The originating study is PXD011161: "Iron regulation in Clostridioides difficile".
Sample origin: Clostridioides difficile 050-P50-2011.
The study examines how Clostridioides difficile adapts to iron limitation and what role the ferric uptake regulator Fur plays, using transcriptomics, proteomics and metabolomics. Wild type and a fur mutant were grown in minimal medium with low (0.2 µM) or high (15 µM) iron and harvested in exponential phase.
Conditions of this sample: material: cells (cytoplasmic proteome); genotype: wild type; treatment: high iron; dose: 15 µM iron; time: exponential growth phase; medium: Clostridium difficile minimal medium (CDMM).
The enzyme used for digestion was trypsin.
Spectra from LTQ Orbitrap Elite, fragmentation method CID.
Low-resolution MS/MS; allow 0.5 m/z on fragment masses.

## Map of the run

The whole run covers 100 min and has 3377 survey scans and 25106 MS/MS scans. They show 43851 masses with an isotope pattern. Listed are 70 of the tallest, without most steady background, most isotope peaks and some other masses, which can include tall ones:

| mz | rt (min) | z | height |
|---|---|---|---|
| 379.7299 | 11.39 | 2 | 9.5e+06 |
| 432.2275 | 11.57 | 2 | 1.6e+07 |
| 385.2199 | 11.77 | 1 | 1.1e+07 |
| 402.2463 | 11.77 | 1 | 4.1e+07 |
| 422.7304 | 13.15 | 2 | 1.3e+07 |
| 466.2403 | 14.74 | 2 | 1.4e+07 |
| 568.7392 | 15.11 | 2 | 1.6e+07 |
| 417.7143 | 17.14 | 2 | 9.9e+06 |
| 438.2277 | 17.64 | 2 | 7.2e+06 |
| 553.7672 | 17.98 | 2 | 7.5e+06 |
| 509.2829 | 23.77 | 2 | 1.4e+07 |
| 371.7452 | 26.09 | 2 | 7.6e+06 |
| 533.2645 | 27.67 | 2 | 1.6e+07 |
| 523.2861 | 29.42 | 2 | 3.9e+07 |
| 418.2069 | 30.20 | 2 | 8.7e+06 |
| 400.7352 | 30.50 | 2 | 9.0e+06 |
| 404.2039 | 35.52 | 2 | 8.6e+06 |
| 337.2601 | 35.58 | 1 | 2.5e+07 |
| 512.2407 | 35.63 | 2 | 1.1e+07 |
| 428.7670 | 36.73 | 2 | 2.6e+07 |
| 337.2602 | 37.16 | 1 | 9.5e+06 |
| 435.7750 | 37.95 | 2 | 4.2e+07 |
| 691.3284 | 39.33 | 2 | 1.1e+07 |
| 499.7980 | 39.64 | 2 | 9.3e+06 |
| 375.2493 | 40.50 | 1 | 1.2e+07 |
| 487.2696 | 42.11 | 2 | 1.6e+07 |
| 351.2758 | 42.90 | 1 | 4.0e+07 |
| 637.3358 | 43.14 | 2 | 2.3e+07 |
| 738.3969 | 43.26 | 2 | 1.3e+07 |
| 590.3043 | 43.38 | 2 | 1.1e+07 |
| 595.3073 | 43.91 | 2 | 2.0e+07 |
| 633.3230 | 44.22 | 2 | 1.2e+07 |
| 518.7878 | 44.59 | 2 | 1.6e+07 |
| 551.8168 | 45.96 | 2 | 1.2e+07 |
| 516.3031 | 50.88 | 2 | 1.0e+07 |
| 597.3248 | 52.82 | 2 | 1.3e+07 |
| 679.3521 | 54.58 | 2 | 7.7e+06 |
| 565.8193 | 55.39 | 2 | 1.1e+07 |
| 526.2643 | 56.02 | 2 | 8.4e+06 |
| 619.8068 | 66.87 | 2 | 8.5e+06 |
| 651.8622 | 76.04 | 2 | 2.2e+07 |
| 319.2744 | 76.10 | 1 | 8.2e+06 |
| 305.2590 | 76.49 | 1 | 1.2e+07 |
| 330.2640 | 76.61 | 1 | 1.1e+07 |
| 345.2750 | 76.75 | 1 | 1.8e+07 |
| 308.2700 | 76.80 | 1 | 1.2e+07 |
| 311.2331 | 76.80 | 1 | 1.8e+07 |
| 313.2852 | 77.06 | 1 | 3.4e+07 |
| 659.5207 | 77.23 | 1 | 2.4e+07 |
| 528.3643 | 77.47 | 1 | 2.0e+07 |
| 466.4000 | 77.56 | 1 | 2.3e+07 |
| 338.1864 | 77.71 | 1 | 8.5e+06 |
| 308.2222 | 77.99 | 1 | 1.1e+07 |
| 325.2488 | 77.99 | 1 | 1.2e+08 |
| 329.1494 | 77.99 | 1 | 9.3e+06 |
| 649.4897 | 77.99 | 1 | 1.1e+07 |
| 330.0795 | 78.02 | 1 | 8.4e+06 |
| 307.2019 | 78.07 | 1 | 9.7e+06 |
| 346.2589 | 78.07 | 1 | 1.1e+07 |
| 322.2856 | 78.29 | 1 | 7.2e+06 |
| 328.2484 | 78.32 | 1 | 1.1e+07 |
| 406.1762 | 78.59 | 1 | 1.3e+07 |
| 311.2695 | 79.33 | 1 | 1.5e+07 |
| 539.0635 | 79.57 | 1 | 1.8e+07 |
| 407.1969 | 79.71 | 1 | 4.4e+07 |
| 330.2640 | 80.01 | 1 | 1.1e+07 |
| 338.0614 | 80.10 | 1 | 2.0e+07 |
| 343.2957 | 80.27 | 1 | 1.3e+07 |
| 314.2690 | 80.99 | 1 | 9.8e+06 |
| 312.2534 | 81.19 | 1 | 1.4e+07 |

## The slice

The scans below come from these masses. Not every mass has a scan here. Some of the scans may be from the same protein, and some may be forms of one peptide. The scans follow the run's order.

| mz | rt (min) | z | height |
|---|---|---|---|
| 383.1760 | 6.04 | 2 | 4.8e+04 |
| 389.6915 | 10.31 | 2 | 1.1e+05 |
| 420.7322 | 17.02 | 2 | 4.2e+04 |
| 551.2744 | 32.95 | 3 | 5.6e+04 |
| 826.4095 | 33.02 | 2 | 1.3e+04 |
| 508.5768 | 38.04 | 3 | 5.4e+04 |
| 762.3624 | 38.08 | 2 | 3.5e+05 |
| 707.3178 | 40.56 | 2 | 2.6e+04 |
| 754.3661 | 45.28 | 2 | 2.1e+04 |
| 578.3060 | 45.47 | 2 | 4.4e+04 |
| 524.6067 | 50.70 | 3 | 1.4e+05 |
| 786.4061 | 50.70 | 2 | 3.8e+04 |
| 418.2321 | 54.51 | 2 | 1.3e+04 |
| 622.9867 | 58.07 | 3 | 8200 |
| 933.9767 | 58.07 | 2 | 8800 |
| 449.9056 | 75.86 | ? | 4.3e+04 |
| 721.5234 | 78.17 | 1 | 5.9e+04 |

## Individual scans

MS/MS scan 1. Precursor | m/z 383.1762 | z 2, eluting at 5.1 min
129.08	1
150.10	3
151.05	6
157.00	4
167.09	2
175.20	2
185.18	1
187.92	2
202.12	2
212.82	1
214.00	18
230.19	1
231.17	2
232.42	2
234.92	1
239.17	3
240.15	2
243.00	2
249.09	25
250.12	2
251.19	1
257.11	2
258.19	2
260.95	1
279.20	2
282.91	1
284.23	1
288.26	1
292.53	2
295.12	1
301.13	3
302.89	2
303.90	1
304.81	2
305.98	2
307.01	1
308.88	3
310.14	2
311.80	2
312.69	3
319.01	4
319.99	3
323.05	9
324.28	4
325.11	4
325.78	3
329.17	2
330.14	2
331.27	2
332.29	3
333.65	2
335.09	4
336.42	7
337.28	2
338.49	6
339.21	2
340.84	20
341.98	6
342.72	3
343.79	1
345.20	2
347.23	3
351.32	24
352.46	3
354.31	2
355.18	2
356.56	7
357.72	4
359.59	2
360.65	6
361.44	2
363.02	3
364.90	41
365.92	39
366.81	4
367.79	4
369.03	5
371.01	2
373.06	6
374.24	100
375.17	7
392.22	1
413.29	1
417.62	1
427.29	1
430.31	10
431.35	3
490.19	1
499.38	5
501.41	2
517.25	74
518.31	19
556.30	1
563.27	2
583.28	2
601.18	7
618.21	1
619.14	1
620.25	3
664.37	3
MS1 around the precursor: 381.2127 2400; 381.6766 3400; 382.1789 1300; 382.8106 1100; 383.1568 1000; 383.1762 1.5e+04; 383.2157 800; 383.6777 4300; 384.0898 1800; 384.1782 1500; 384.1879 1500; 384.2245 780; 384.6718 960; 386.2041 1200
Putative peptide: TM[Oxidation]SGPEK
Confidence in the match: 95%
Alternative assignments: none found
Peaks accounted for: b2 at 249.09 | y3 at 373.06 | parent-H2O++ at 374.24 | y4 at 430.31 | y4 M+1 at 431.35 | y5 at 517.25 | y5 M+1 at 518.31 | b6-H2O at 601.18 | y6 at 664.37

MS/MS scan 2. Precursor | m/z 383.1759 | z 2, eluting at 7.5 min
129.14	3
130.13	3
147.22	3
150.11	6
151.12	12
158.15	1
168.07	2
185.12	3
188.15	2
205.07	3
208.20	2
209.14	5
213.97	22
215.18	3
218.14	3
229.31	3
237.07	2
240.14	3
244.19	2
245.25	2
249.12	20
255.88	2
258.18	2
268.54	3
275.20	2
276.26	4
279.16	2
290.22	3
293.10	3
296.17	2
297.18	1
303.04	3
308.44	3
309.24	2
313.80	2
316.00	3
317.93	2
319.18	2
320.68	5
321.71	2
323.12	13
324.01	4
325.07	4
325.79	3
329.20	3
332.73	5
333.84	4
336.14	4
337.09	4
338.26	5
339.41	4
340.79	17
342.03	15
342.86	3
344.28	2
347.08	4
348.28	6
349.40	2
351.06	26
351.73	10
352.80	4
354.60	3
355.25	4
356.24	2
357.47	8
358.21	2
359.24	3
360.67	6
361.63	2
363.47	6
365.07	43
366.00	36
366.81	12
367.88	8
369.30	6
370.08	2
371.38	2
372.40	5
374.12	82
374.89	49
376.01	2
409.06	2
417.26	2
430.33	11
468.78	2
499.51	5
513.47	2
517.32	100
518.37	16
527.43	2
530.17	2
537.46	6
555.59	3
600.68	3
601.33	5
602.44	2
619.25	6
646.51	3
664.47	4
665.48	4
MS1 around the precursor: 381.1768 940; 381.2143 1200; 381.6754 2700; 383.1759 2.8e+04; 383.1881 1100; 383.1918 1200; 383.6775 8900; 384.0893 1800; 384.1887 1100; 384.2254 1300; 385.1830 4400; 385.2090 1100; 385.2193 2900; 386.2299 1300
Same precursor as scan 1, but 2 min later. Recurring here: that scan's b2, y4 and y5.
Putative peptide: TM[Oxidation]SGPEK
Confidence in the match: 60%
Alternative assignments: none found
Peaks accounted for: y1 at 147.22 | b2 at 249.12 | y2 at 276.26 | b3 at 336.14 | parent-H2O++ at 374.12 | y4 at 430.33 | y5 at 517.32 | y5 M+1 at 518.37 | b6 at 619.25

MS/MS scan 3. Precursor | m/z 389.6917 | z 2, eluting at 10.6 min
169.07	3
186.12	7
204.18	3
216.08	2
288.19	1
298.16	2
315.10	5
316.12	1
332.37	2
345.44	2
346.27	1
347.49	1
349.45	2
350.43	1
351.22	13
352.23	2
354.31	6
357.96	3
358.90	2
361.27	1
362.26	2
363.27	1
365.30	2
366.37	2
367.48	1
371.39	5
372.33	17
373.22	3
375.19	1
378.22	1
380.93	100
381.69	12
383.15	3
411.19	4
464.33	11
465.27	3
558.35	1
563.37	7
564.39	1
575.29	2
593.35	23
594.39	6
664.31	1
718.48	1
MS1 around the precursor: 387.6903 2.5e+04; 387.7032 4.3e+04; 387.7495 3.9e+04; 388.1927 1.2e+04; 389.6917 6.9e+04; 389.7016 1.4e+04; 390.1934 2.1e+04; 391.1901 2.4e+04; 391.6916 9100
Putative peptide: ANEIM[Oxidation]GK
Confidence in the match: 99%
Alternative assignments: none found
Peaks accounted for: b2-NH3 at 169.07 | y2 at 204.18 | b3-NH3 at 298.16 | b3 at 315.10 | y3 at 351.22 | y3 M+1 at 352.23 | y6++ at 354.31 | parent-H2O++ at 380.93 | b4-NH3 at 411.19 | y4 at 464.33 | y4 M+1 at 465.27 | y5 at 593.35 | y5 M+1 at 594.39

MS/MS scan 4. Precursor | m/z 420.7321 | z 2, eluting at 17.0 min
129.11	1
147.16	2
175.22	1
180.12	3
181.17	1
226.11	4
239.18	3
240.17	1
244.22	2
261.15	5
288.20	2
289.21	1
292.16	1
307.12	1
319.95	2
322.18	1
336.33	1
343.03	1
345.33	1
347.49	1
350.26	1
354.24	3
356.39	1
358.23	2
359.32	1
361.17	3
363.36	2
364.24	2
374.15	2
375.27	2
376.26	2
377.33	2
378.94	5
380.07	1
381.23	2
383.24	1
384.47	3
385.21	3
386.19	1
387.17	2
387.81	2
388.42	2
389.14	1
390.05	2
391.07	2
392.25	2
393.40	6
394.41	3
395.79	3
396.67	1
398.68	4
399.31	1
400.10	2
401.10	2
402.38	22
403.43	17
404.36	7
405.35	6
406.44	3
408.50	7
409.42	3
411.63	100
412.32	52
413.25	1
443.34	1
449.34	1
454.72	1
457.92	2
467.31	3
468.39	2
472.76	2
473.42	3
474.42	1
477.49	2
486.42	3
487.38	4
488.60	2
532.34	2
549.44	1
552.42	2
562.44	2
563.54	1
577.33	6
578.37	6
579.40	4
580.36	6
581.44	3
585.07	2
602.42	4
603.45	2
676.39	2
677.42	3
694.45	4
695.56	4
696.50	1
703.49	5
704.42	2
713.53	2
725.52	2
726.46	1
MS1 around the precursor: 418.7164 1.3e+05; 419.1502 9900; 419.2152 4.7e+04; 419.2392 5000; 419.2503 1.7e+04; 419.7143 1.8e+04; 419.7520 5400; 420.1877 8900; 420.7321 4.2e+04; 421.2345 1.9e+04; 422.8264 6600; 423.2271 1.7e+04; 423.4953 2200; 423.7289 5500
Putative peptide: HTDILNK
Confidence in the match: 98%
Alternative assignments: none found
Peaks accounted for: y1 at 147.16 | b2 at 239.18 | y2 at 261.15 | b3 at 354.24 | parent-H2O++ at 411.63 | b4 at 467.31 | y4 at 487.38 | a5 at 552.42 | b5-H2O at 562.44 | b5 at 580.36 | y5 at 602.42 | y5 M+1 at 603.45 | b6-NH3 at 677.42 | b6 at 694.45 | y6 at 703.49 | y6 M+1 at 704.42

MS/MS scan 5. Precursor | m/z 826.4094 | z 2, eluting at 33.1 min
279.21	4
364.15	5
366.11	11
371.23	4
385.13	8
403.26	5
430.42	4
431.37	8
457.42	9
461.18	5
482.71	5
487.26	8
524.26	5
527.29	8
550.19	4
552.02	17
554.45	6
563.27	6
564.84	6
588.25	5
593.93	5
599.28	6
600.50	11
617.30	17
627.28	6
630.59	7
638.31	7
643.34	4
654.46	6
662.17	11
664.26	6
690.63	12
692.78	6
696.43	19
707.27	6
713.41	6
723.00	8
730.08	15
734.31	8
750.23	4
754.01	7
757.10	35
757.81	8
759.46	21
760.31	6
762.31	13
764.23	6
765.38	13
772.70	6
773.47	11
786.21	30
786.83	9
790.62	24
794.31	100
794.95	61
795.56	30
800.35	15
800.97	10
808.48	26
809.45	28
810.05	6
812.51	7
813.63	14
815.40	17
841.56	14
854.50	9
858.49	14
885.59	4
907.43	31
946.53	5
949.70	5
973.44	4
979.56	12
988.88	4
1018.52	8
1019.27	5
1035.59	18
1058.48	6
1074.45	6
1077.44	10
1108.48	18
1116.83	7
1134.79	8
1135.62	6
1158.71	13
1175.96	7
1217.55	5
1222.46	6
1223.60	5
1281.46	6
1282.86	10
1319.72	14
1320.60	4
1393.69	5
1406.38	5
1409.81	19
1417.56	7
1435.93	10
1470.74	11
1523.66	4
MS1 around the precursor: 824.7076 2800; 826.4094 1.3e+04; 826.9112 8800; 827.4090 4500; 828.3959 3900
Putative peptide: KNQM[Oxidation]VQISYNPDAK
Confidence in the match: 99%
Alternative assignments: none found
Peaks accounted for: b3 at 371.23 | y4 at 430.42 | y5-NH3 at 527.29 | b5-H2O at 599.28 | b5 at 617.30 | y6 at 707.27 | y13++ at 762.31 | y7 at 794.31 | b7-NH3 at 841.56 | b7 at 858.49 | y8 at 907.43 | y9-NH3 at 1018.52 | y9 at 1035.59 | b9 at 1108.48 | b10 at 1222.46 | b10 M+1 at 1223.60 | b11 at 1319.72 | b11 M+1 at 1320.60 | y12 at 1409.81 | b12-NH3 at 1417.56 | y13 at 1523.66

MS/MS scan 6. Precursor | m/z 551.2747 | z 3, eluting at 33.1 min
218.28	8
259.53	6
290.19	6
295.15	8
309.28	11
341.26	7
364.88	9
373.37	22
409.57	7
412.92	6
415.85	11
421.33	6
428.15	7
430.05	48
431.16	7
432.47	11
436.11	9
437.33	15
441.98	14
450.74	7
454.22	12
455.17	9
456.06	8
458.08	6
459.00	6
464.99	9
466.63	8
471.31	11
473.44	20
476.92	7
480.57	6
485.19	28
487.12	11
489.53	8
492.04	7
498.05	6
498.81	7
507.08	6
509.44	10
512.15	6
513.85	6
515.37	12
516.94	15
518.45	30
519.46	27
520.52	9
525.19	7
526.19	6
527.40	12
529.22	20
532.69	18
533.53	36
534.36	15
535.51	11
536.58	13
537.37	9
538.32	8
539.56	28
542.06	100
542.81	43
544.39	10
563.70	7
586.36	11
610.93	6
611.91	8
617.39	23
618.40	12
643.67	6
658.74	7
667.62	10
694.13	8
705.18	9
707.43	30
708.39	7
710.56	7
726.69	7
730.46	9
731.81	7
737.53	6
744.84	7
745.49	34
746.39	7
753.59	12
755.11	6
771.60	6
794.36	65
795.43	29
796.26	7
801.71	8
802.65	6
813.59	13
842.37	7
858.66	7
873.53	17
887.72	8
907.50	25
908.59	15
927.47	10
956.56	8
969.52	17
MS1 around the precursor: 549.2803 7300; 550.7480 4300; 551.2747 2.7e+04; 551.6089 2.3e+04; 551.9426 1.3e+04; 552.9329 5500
Same neutral mass as scan 5, at another charge and at about the same time. Recurring here: that scan's b5, b7, y6, y7 and y8.
Putative peptide: KNQM[Oxidation]VQISYNPDAK
Confidence in the match: 99%
Alternative assignments: none found
Peaks accounted for: y2 at 218.28 | b5++ at 309.28 | b6++ at 373.37 | b7++ at 430.05 | y8++ at 454.22 | b8++ at 473.44 | y9++ or b4 at 518.45 | y5 at 544.39 | b10++ at 611.91 | b5 at 617.39 | b5 M+1 at 618.40 | y6 at 707.43 | y6 M+1 at 708.39 | b6 at 745.49 | b6 M+1 at 746.39 | b13++ or y13-H2O++ at 753.59 | y7 at 794.36 | y7 M+1 at 795.43 | b7 at 858.66 | y8 at 907.50 | y8 M+1 at 908.59

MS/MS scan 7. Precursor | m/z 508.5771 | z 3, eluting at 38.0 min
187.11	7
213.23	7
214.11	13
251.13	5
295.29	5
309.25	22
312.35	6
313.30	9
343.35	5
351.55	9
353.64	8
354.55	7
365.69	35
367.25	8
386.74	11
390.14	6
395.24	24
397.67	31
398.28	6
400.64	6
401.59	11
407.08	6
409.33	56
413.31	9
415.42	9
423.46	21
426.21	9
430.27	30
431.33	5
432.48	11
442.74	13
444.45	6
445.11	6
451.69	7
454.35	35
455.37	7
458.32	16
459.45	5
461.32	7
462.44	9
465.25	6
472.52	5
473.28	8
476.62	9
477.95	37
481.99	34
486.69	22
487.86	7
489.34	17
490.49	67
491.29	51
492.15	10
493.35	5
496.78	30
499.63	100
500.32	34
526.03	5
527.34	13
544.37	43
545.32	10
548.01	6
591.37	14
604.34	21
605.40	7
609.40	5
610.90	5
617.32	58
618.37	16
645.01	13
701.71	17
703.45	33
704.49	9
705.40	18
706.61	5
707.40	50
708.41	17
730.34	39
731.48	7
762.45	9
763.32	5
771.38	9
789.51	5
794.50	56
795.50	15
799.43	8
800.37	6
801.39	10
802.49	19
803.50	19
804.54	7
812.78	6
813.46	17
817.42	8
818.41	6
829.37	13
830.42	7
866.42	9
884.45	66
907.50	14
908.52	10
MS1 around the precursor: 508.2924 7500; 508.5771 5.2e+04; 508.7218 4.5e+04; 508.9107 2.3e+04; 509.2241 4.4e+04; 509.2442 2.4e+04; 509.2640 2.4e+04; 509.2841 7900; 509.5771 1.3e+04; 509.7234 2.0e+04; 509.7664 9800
Compared with scan 6, this peptide measures about 128.09 Da lighter. The peaks in common include scan 6's y5, y6, y7, y8 and y8++. Shifted by that mass, divided by the ion's charge: that scan's b5 to 489.34 (b4 here), b6 to 617.32 (b5 here), b7 to 730.34 (b6 here), b7++ to 365.69 (b6++ here), b8++ to 409.33 (b7++ here).
Putative peptide: NQM[Oxidation]VQISYNPDAK
Confidence in the match: 99%
Alternative assignments: none found
Peaks accounted for: b6++ at 365.69 | b3 at 390.14 | y7++ at 397.67 | b7++ at 409.33 | y4 at 430.27 | y4 M+1 at 431.33 | y8++ at 454.35 | b8-H2O++ at 481.99 | b4 at 489.34 | y5-NH3 at 527.34 | y5 at 544.37 | y5 M+1 at 545.32 | b5 at 617.32 | b5 M+1 at 618.37 | b11-H2O++ at 645.01 | y12++ at 705.40 | y6 at 707.40 | y6 M+1 at 708.41 | b6 at 730.34 | b6 M+1 at 731.48 | y7 at 794.50 | y7 M+1 at 795.50 | b7-H2O at 799.43 | b7 at 817.42 | y8 at 907.50 | y8 M+1 at 908.52

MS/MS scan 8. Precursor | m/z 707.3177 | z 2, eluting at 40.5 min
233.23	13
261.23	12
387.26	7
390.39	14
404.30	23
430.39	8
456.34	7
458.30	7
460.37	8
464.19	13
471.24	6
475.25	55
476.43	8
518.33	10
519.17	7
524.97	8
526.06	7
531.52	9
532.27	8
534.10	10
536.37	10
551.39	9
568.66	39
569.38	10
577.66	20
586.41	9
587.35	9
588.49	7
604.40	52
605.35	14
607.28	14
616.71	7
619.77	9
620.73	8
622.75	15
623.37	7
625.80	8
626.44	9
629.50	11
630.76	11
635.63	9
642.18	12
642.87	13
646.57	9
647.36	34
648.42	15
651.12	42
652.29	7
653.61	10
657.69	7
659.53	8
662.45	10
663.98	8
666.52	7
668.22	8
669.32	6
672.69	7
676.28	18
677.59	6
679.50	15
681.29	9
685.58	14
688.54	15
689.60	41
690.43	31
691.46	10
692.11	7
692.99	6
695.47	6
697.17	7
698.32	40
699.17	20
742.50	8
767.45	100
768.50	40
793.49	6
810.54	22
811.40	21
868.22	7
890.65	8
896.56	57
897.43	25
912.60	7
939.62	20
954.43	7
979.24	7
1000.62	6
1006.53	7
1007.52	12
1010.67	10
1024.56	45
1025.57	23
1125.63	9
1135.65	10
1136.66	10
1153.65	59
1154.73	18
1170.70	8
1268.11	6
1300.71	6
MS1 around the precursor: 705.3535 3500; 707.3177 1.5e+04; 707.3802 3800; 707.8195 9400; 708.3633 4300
Putative peptide: IFEQEYEANDR
Confidence in the match: 99%
Alternative assignments: none found
Peaks accounted for: a2 at 233.23 | b2 at 261.23 | y3-NH3 at 387.26 | b3 at 390.39 | y3 at 404.30 | y4-NH3 at 458.30 | y4 at 475.25 | y4 M+1 at 476.43 | b4 at 518.33 | y9++ at 577.66 | y5-H2O at 586.41 | y5-NH3 at 587.35 | y5 at 604.40 | y5 M+1 at 605.35 | b5-H2O at 629.50 | b5 at 647.36 | b5 M+1 at 648.42 | y10++ at 651.12 | parent-H2O++ at 698.32 | y6 at 767.45 | y6 M+1 at 768.50 | b6-NH3 at 793.49 | b6 at 810.54 | y7 at 896.56 | y7 M+1 at 897.43 | b7 at 939.62 | y8-H2O at 1006.53 | y8-NH3 at 1007.52 | b8 at 1010.67 | y8 at 1024.56 | y8 M+1 at 1025.57 | y9-H2O at 1135.65 | y9 at 1153.65 | y9 M+1 at 1154.73 | y10 at 1300.71

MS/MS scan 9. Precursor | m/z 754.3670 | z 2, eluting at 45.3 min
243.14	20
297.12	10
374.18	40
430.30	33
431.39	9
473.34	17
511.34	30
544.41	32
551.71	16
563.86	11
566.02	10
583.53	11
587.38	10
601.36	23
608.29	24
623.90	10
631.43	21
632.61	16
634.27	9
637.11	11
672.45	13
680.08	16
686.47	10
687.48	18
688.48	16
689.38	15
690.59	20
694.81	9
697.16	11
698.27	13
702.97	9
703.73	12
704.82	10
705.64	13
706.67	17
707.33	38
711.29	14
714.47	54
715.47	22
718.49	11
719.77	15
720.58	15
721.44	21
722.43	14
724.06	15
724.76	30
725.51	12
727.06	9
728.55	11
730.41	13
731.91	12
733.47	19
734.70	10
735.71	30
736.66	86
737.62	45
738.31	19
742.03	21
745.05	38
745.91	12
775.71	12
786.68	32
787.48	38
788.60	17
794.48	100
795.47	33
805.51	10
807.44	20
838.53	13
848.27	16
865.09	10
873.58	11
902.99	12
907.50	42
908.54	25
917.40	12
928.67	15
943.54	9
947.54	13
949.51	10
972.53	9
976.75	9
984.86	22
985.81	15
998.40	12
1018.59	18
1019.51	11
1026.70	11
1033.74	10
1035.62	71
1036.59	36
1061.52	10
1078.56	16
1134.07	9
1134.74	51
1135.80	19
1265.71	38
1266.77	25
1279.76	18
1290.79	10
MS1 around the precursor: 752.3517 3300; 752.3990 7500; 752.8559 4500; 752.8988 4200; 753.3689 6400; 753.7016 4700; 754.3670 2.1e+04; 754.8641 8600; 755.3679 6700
Against scan 7, the neutral mass is about 15.99 Da lighter. Recurring here: that scan's y4, y5, y6, y7 and y8. Shifted by that mass: that scan's b3 to 374.18, b4 to 473.34, b5 to 601.36, b6 to 714.47.
Putative peptide: NQMVQISYNPDAK
Confidence in the match: 99%
Alternative assignments: none found
Peaks accounted for: b2 at 243.14 | b3 at 374.18 | y4 at 430.30 | y4 M+1 at 431.39 | b4 at 473.34 | y5 at 544.41 | b5 at 601.36 | y6 at 707.33 | b6 at 714.47 | b6 M+1 at 715.47 | y7 at 794.48 | y7 M+1 at 795.47 | y8 at 907.50 | y8 M+1 at 908.54 | b8-NH3 at 947.54 | y9-NH3 at 1018.59 | y9-NH3 M+1 at 1019.51 | y9 at 1035.62 | y9 M+1 at 1036.59 | b9-NH3 at 1061.52 | b9 at 1078.56 | y10 at 1134.74 | y10 M+1 at 1135.80 | y11 at 1265.71 | y11 M+1 at 1266.77

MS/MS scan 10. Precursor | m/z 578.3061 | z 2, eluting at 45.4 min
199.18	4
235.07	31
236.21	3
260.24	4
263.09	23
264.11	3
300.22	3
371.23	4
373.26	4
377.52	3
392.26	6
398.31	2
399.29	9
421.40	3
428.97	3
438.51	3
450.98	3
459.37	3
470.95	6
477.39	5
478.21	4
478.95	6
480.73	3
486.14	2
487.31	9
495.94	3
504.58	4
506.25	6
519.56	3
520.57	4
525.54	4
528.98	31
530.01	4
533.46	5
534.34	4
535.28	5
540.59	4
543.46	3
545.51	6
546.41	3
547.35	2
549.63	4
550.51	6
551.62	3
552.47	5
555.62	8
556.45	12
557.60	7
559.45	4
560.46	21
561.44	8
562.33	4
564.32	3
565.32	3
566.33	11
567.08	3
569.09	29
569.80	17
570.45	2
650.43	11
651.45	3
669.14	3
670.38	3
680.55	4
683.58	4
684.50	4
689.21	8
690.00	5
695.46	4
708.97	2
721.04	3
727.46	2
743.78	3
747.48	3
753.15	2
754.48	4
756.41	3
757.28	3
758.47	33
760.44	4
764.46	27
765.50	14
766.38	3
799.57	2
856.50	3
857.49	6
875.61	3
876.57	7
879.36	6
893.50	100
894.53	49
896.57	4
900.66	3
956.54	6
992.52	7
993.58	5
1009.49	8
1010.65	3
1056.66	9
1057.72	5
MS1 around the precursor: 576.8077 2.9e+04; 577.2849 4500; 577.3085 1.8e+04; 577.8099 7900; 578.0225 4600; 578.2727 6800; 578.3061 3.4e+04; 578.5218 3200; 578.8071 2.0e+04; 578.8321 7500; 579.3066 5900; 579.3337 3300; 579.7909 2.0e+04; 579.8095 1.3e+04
Putative peptide: VYENYNLIK
Confidence in the match: 99%
Alternative assignments: none found
Peaks accounted for: a2 at 235.07 | y2 at 260.24 | b2 at 263.09 | y3 at 373.26 | b3 at 392.26 | y4 at 487.31 | b4 at 506.25 | y8++ at 528.98 | parent-H2O++ at 569.09 | y5 at 650.43 | y6-NH3 at 747.48 | y6 at 764.46 | y6 M+1 at 765.50 | y7 at 893.50 | y7 M+1 at 894.53 | b8-NH3 at 992.52 | b8-NH3 M+1 at 993.58 | b8 at 1009.49 | b8 M+1 at 1010.65 | y8 at 1056.66 | y8 M+1 at 1057.72

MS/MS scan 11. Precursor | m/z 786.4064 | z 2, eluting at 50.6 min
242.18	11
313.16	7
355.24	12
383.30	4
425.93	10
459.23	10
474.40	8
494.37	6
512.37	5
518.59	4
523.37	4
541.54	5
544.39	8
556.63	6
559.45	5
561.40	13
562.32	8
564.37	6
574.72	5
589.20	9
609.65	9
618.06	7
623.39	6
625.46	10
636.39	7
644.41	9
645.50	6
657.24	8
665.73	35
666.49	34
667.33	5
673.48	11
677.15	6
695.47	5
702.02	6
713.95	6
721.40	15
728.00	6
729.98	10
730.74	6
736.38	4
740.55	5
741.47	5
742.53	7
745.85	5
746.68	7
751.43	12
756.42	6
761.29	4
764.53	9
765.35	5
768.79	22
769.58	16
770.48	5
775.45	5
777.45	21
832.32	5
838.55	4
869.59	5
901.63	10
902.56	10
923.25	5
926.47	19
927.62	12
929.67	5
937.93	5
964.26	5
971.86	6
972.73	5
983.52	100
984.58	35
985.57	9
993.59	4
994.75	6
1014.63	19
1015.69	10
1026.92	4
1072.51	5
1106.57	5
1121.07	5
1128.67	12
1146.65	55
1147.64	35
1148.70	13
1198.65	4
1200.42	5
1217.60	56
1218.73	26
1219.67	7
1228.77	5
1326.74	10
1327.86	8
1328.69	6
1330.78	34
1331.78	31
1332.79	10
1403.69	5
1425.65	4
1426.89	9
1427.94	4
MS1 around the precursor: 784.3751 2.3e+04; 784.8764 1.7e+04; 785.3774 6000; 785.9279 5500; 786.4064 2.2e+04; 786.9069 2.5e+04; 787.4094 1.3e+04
Putative peptide: LQIAYGGEDLEHVK
Confidence in the match: 99%
Alternative assignments: none found
Peaks accounted for: b2 at 242.18 | b3 at 355.24 | y3 at 383.30 | y4-H2O at 494.37 | y4 at 512.37 | a5 at 561.40 | y11++ at 609.65 | y5 at 625.46 | y12++ at 665.73 | y13++ at 729.98 | y6 at 740.55 | parent-H2O++ at 777.45 | y7 at 869.59 | y8 at 926.47 | y8 M+1 at 927.62 | y9 at 983.52 | y9 M+1 at 984.58 | y10 at 1146.65 | y10 M+1 at 1147.64 | y11 at 1217.60 | y11 M+1 at 1218.73 | b12 at 1326.74 | b12 M+1 at 1327.86 | y12 at 1330.78 | y12 M+1 at 1331.78 | b13 at 1425.65

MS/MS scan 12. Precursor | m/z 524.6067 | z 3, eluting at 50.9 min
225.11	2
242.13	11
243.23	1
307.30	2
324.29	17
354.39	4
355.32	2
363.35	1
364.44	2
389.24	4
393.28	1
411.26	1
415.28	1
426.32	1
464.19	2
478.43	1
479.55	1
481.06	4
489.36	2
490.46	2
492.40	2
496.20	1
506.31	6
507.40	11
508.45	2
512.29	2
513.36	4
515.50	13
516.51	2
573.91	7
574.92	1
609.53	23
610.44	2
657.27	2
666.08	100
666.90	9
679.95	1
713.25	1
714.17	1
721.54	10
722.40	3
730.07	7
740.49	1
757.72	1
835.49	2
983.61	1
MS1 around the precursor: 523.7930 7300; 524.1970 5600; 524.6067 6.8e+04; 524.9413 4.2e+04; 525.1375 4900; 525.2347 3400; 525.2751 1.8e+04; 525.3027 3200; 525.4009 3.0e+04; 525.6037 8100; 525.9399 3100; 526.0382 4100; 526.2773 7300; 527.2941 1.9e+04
Same neutral mass as scan 11, in a different charge state and at about the same time. The peaks in common include scan 11's b2, y4, y11++, y12++ and y13++.
Putative peptide: LQIAYGGEDLEHVK
Confidence in the match: 99%
Alternative assignments: none found
Peaks accounted for: b2-NH3 at 225.11 | b2 at 242.13 | y4 at 512.29 | y10++ at 573.91 | y11++ at 609.53 | y12++ at 666.08 | y13++ at 730.07

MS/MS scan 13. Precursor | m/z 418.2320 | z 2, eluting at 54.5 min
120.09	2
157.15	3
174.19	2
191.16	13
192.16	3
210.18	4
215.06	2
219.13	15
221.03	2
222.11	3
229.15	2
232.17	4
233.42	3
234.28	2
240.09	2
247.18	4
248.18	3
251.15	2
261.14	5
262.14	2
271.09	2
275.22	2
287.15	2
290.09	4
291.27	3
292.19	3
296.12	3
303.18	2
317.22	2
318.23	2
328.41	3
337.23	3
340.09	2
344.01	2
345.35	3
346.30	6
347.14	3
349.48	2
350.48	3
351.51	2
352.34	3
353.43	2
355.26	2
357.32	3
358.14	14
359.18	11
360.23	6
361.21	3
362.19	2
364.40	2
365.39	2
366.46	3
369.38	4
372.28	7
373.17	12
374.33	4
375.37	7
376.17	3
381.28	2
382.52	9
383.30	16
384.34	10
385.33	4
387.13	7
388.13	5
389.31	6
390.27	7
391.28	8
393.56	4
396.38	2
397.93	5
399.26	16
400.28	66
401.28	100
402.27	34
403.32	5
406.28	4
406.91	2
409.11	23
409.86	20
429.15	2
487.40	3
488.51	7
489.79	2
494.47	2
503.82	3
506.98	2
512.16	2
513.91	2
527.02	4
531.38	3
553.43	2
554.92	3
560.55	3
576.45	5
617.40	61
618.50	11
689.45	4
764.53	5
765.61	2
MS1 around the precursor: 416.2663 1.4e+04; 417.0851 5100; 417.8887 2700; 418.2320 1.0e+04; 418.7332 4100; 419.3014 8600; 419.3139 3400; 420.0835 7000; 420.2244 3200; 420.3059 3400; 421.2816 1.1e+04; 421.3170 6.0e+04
Putative peptide: AFEDILK
Confidence in the match: 95%
Alternative assignments: none found
Peaks accounted for: immonium F at 120.09 | a2 at 191.16 | b2 at 219.13 | y3 at 373.17 | y3 M+1 at 374.33 | parent-H2O++ at 409.11 | y5 at 617.40 | y5 M+1 at 618.50 | b6 at 689.45 | y6 at 764.53 | y6 M+1 at 765.61

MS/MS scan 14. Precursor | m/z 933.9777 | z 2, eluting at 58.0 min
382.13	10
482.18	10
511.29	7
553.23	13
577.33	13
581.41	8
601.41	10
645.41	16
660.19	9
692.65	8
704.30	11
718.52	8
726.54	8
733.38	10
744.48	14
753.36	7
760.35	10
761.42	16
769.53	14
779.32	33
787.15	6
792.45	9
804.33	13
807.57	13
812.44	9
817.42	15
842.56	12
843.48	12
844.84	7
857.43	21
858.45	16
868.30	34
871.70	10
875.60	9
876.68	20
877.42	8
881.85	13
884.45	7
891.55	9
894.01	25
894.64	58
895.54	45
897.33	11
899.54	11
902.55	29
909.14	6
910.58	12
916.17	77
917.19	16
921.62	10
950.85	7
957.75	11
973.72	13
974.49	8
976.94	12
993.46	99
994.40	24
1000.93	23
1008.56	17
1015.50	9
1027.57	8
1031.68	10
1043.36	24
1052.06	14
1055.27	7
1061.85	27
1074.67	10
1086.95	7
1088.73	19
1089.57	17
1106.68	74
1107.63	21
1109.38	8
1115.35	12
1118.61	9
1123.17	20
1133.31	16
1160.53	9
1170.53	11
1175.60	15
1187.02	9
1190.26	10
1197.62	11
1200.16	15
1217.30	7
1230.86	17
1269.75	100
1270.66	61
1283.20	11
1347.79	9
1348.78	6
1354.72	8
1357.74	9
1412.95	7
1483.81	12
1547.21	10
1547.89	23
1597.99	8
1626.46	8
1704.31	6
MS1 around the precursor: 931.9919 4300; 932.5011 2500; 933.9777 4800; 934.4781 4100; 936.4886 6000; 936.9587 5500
Putative peptide: LGVDNVYIVDSGNSISSK
Confidence in the match: 99%
Alternative assignments: none found
Peaks accounted for: b5-NH3 at 482.18 | b6-NH3 at 581.41 | y7 at 692.65 | b7-NH3 at 744.48 | b7 at 761.42 | y8 at 779.32 | b8-NH3 at 857.43 | y9 at 894.64 | b9 at 973.72 | y10 at 993.46 | y10 M+1 at 994.40 | b10 at 1088.73 | y11 at 1106.68 | y11 M+1 at 1107.63 | b11 at 1175.60 | y12 at 1269.75 | y12 M+1 at 1270.66 | y15 at 1597.99

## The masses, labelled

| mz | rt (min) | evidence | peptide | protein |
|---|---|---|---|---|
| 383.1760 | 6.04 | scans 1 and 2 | TM[Oxidation]SGPEK | Uncharacterized protein (A0A031WFX4) |
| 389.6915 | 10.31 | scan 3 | ANEIM[Oxidation]GK | Uncharacterized protein (A0A031WFX4) |
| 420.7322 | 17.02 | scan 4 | HTDILNK | ABC transporter permease (A0A9Q7SVV8) |
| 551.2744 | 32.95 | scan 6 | KNQM[Oxidation]VQISYNPDAK | Uncharacterized protein (A0A031WFX4) |
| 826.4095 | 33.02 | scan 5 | KNQM[Oxidation]VQISYNPDAK | Uncharacterized protein (A0A031WFX4) |
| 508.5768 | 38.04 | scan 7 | NQM[Oxidation]VQISYNPDAK | Uncharacterized protein (A0A031WFX4) |
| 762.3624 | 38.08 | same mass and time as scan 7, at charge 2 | NQM[Oxidation]VQISYNPDAK | Uncharacterized protein (A0A031WFX4) |
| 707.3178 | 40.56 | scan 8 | IFEQEYEANDR | Uncharacterized protein (A0A9Q7T145) |
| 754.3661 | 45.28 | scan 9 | NQMVQISYNPDAK | Uncharacterized protein (A0A031WFX4) |
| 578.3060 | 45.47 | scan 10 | VYENYNLIK | Uncharacterized protein (A0A9Q7T145) |
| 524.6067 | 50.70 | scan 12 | LQIAYGGEDLEHVK | Uncharacterized protein (A0A031WFX4) |
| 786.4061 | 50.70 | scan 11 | LQIAYGGEDLEHVK | Uncharacterized protein (A0A031WFX4) |
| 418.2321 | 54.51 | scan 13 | AFEDILK | Cell wall-binding protein Cwp21 (A0A9P3YPD5) |
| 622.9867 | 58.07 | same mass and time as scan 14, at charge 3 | LGVDNVYIVDSGNSISSK | Cell wall-binding protein Cwp21 (A0A9P3YPD5) |
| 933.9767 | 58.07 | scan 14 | LGVDNVYIVDSGNSISSK | Cell wall-binding protein Cwp21 (A0A9P3YPD5) |
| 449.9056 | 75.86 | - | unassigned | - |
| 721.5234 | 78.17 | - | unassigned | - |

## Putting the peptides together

- Scans 1, 3, 5, 6, 7, 9, 11 and 12: 5 peptides of Uncharacterized protein (BN1095_340104, A0A031WFX4). These scans cover residues 16-22, 24-30 and 116-143 of its 151 residues. Scan 2 may belong here too.
- Scans 8 and 10: 2 peptides of Uncharacterized protein (SAMEA3375112_03488, A0A9Q7T145). These scans cover residues 41-51 and 77-85 of its 145 residues.
- Scans 13 and 14: 2 peptides of Cell wall-binding protein Cwp21 (KRQ00_001975, A0A9P3YPD5). These scans cover residues 100-117 and 319-325 of its 553 residues.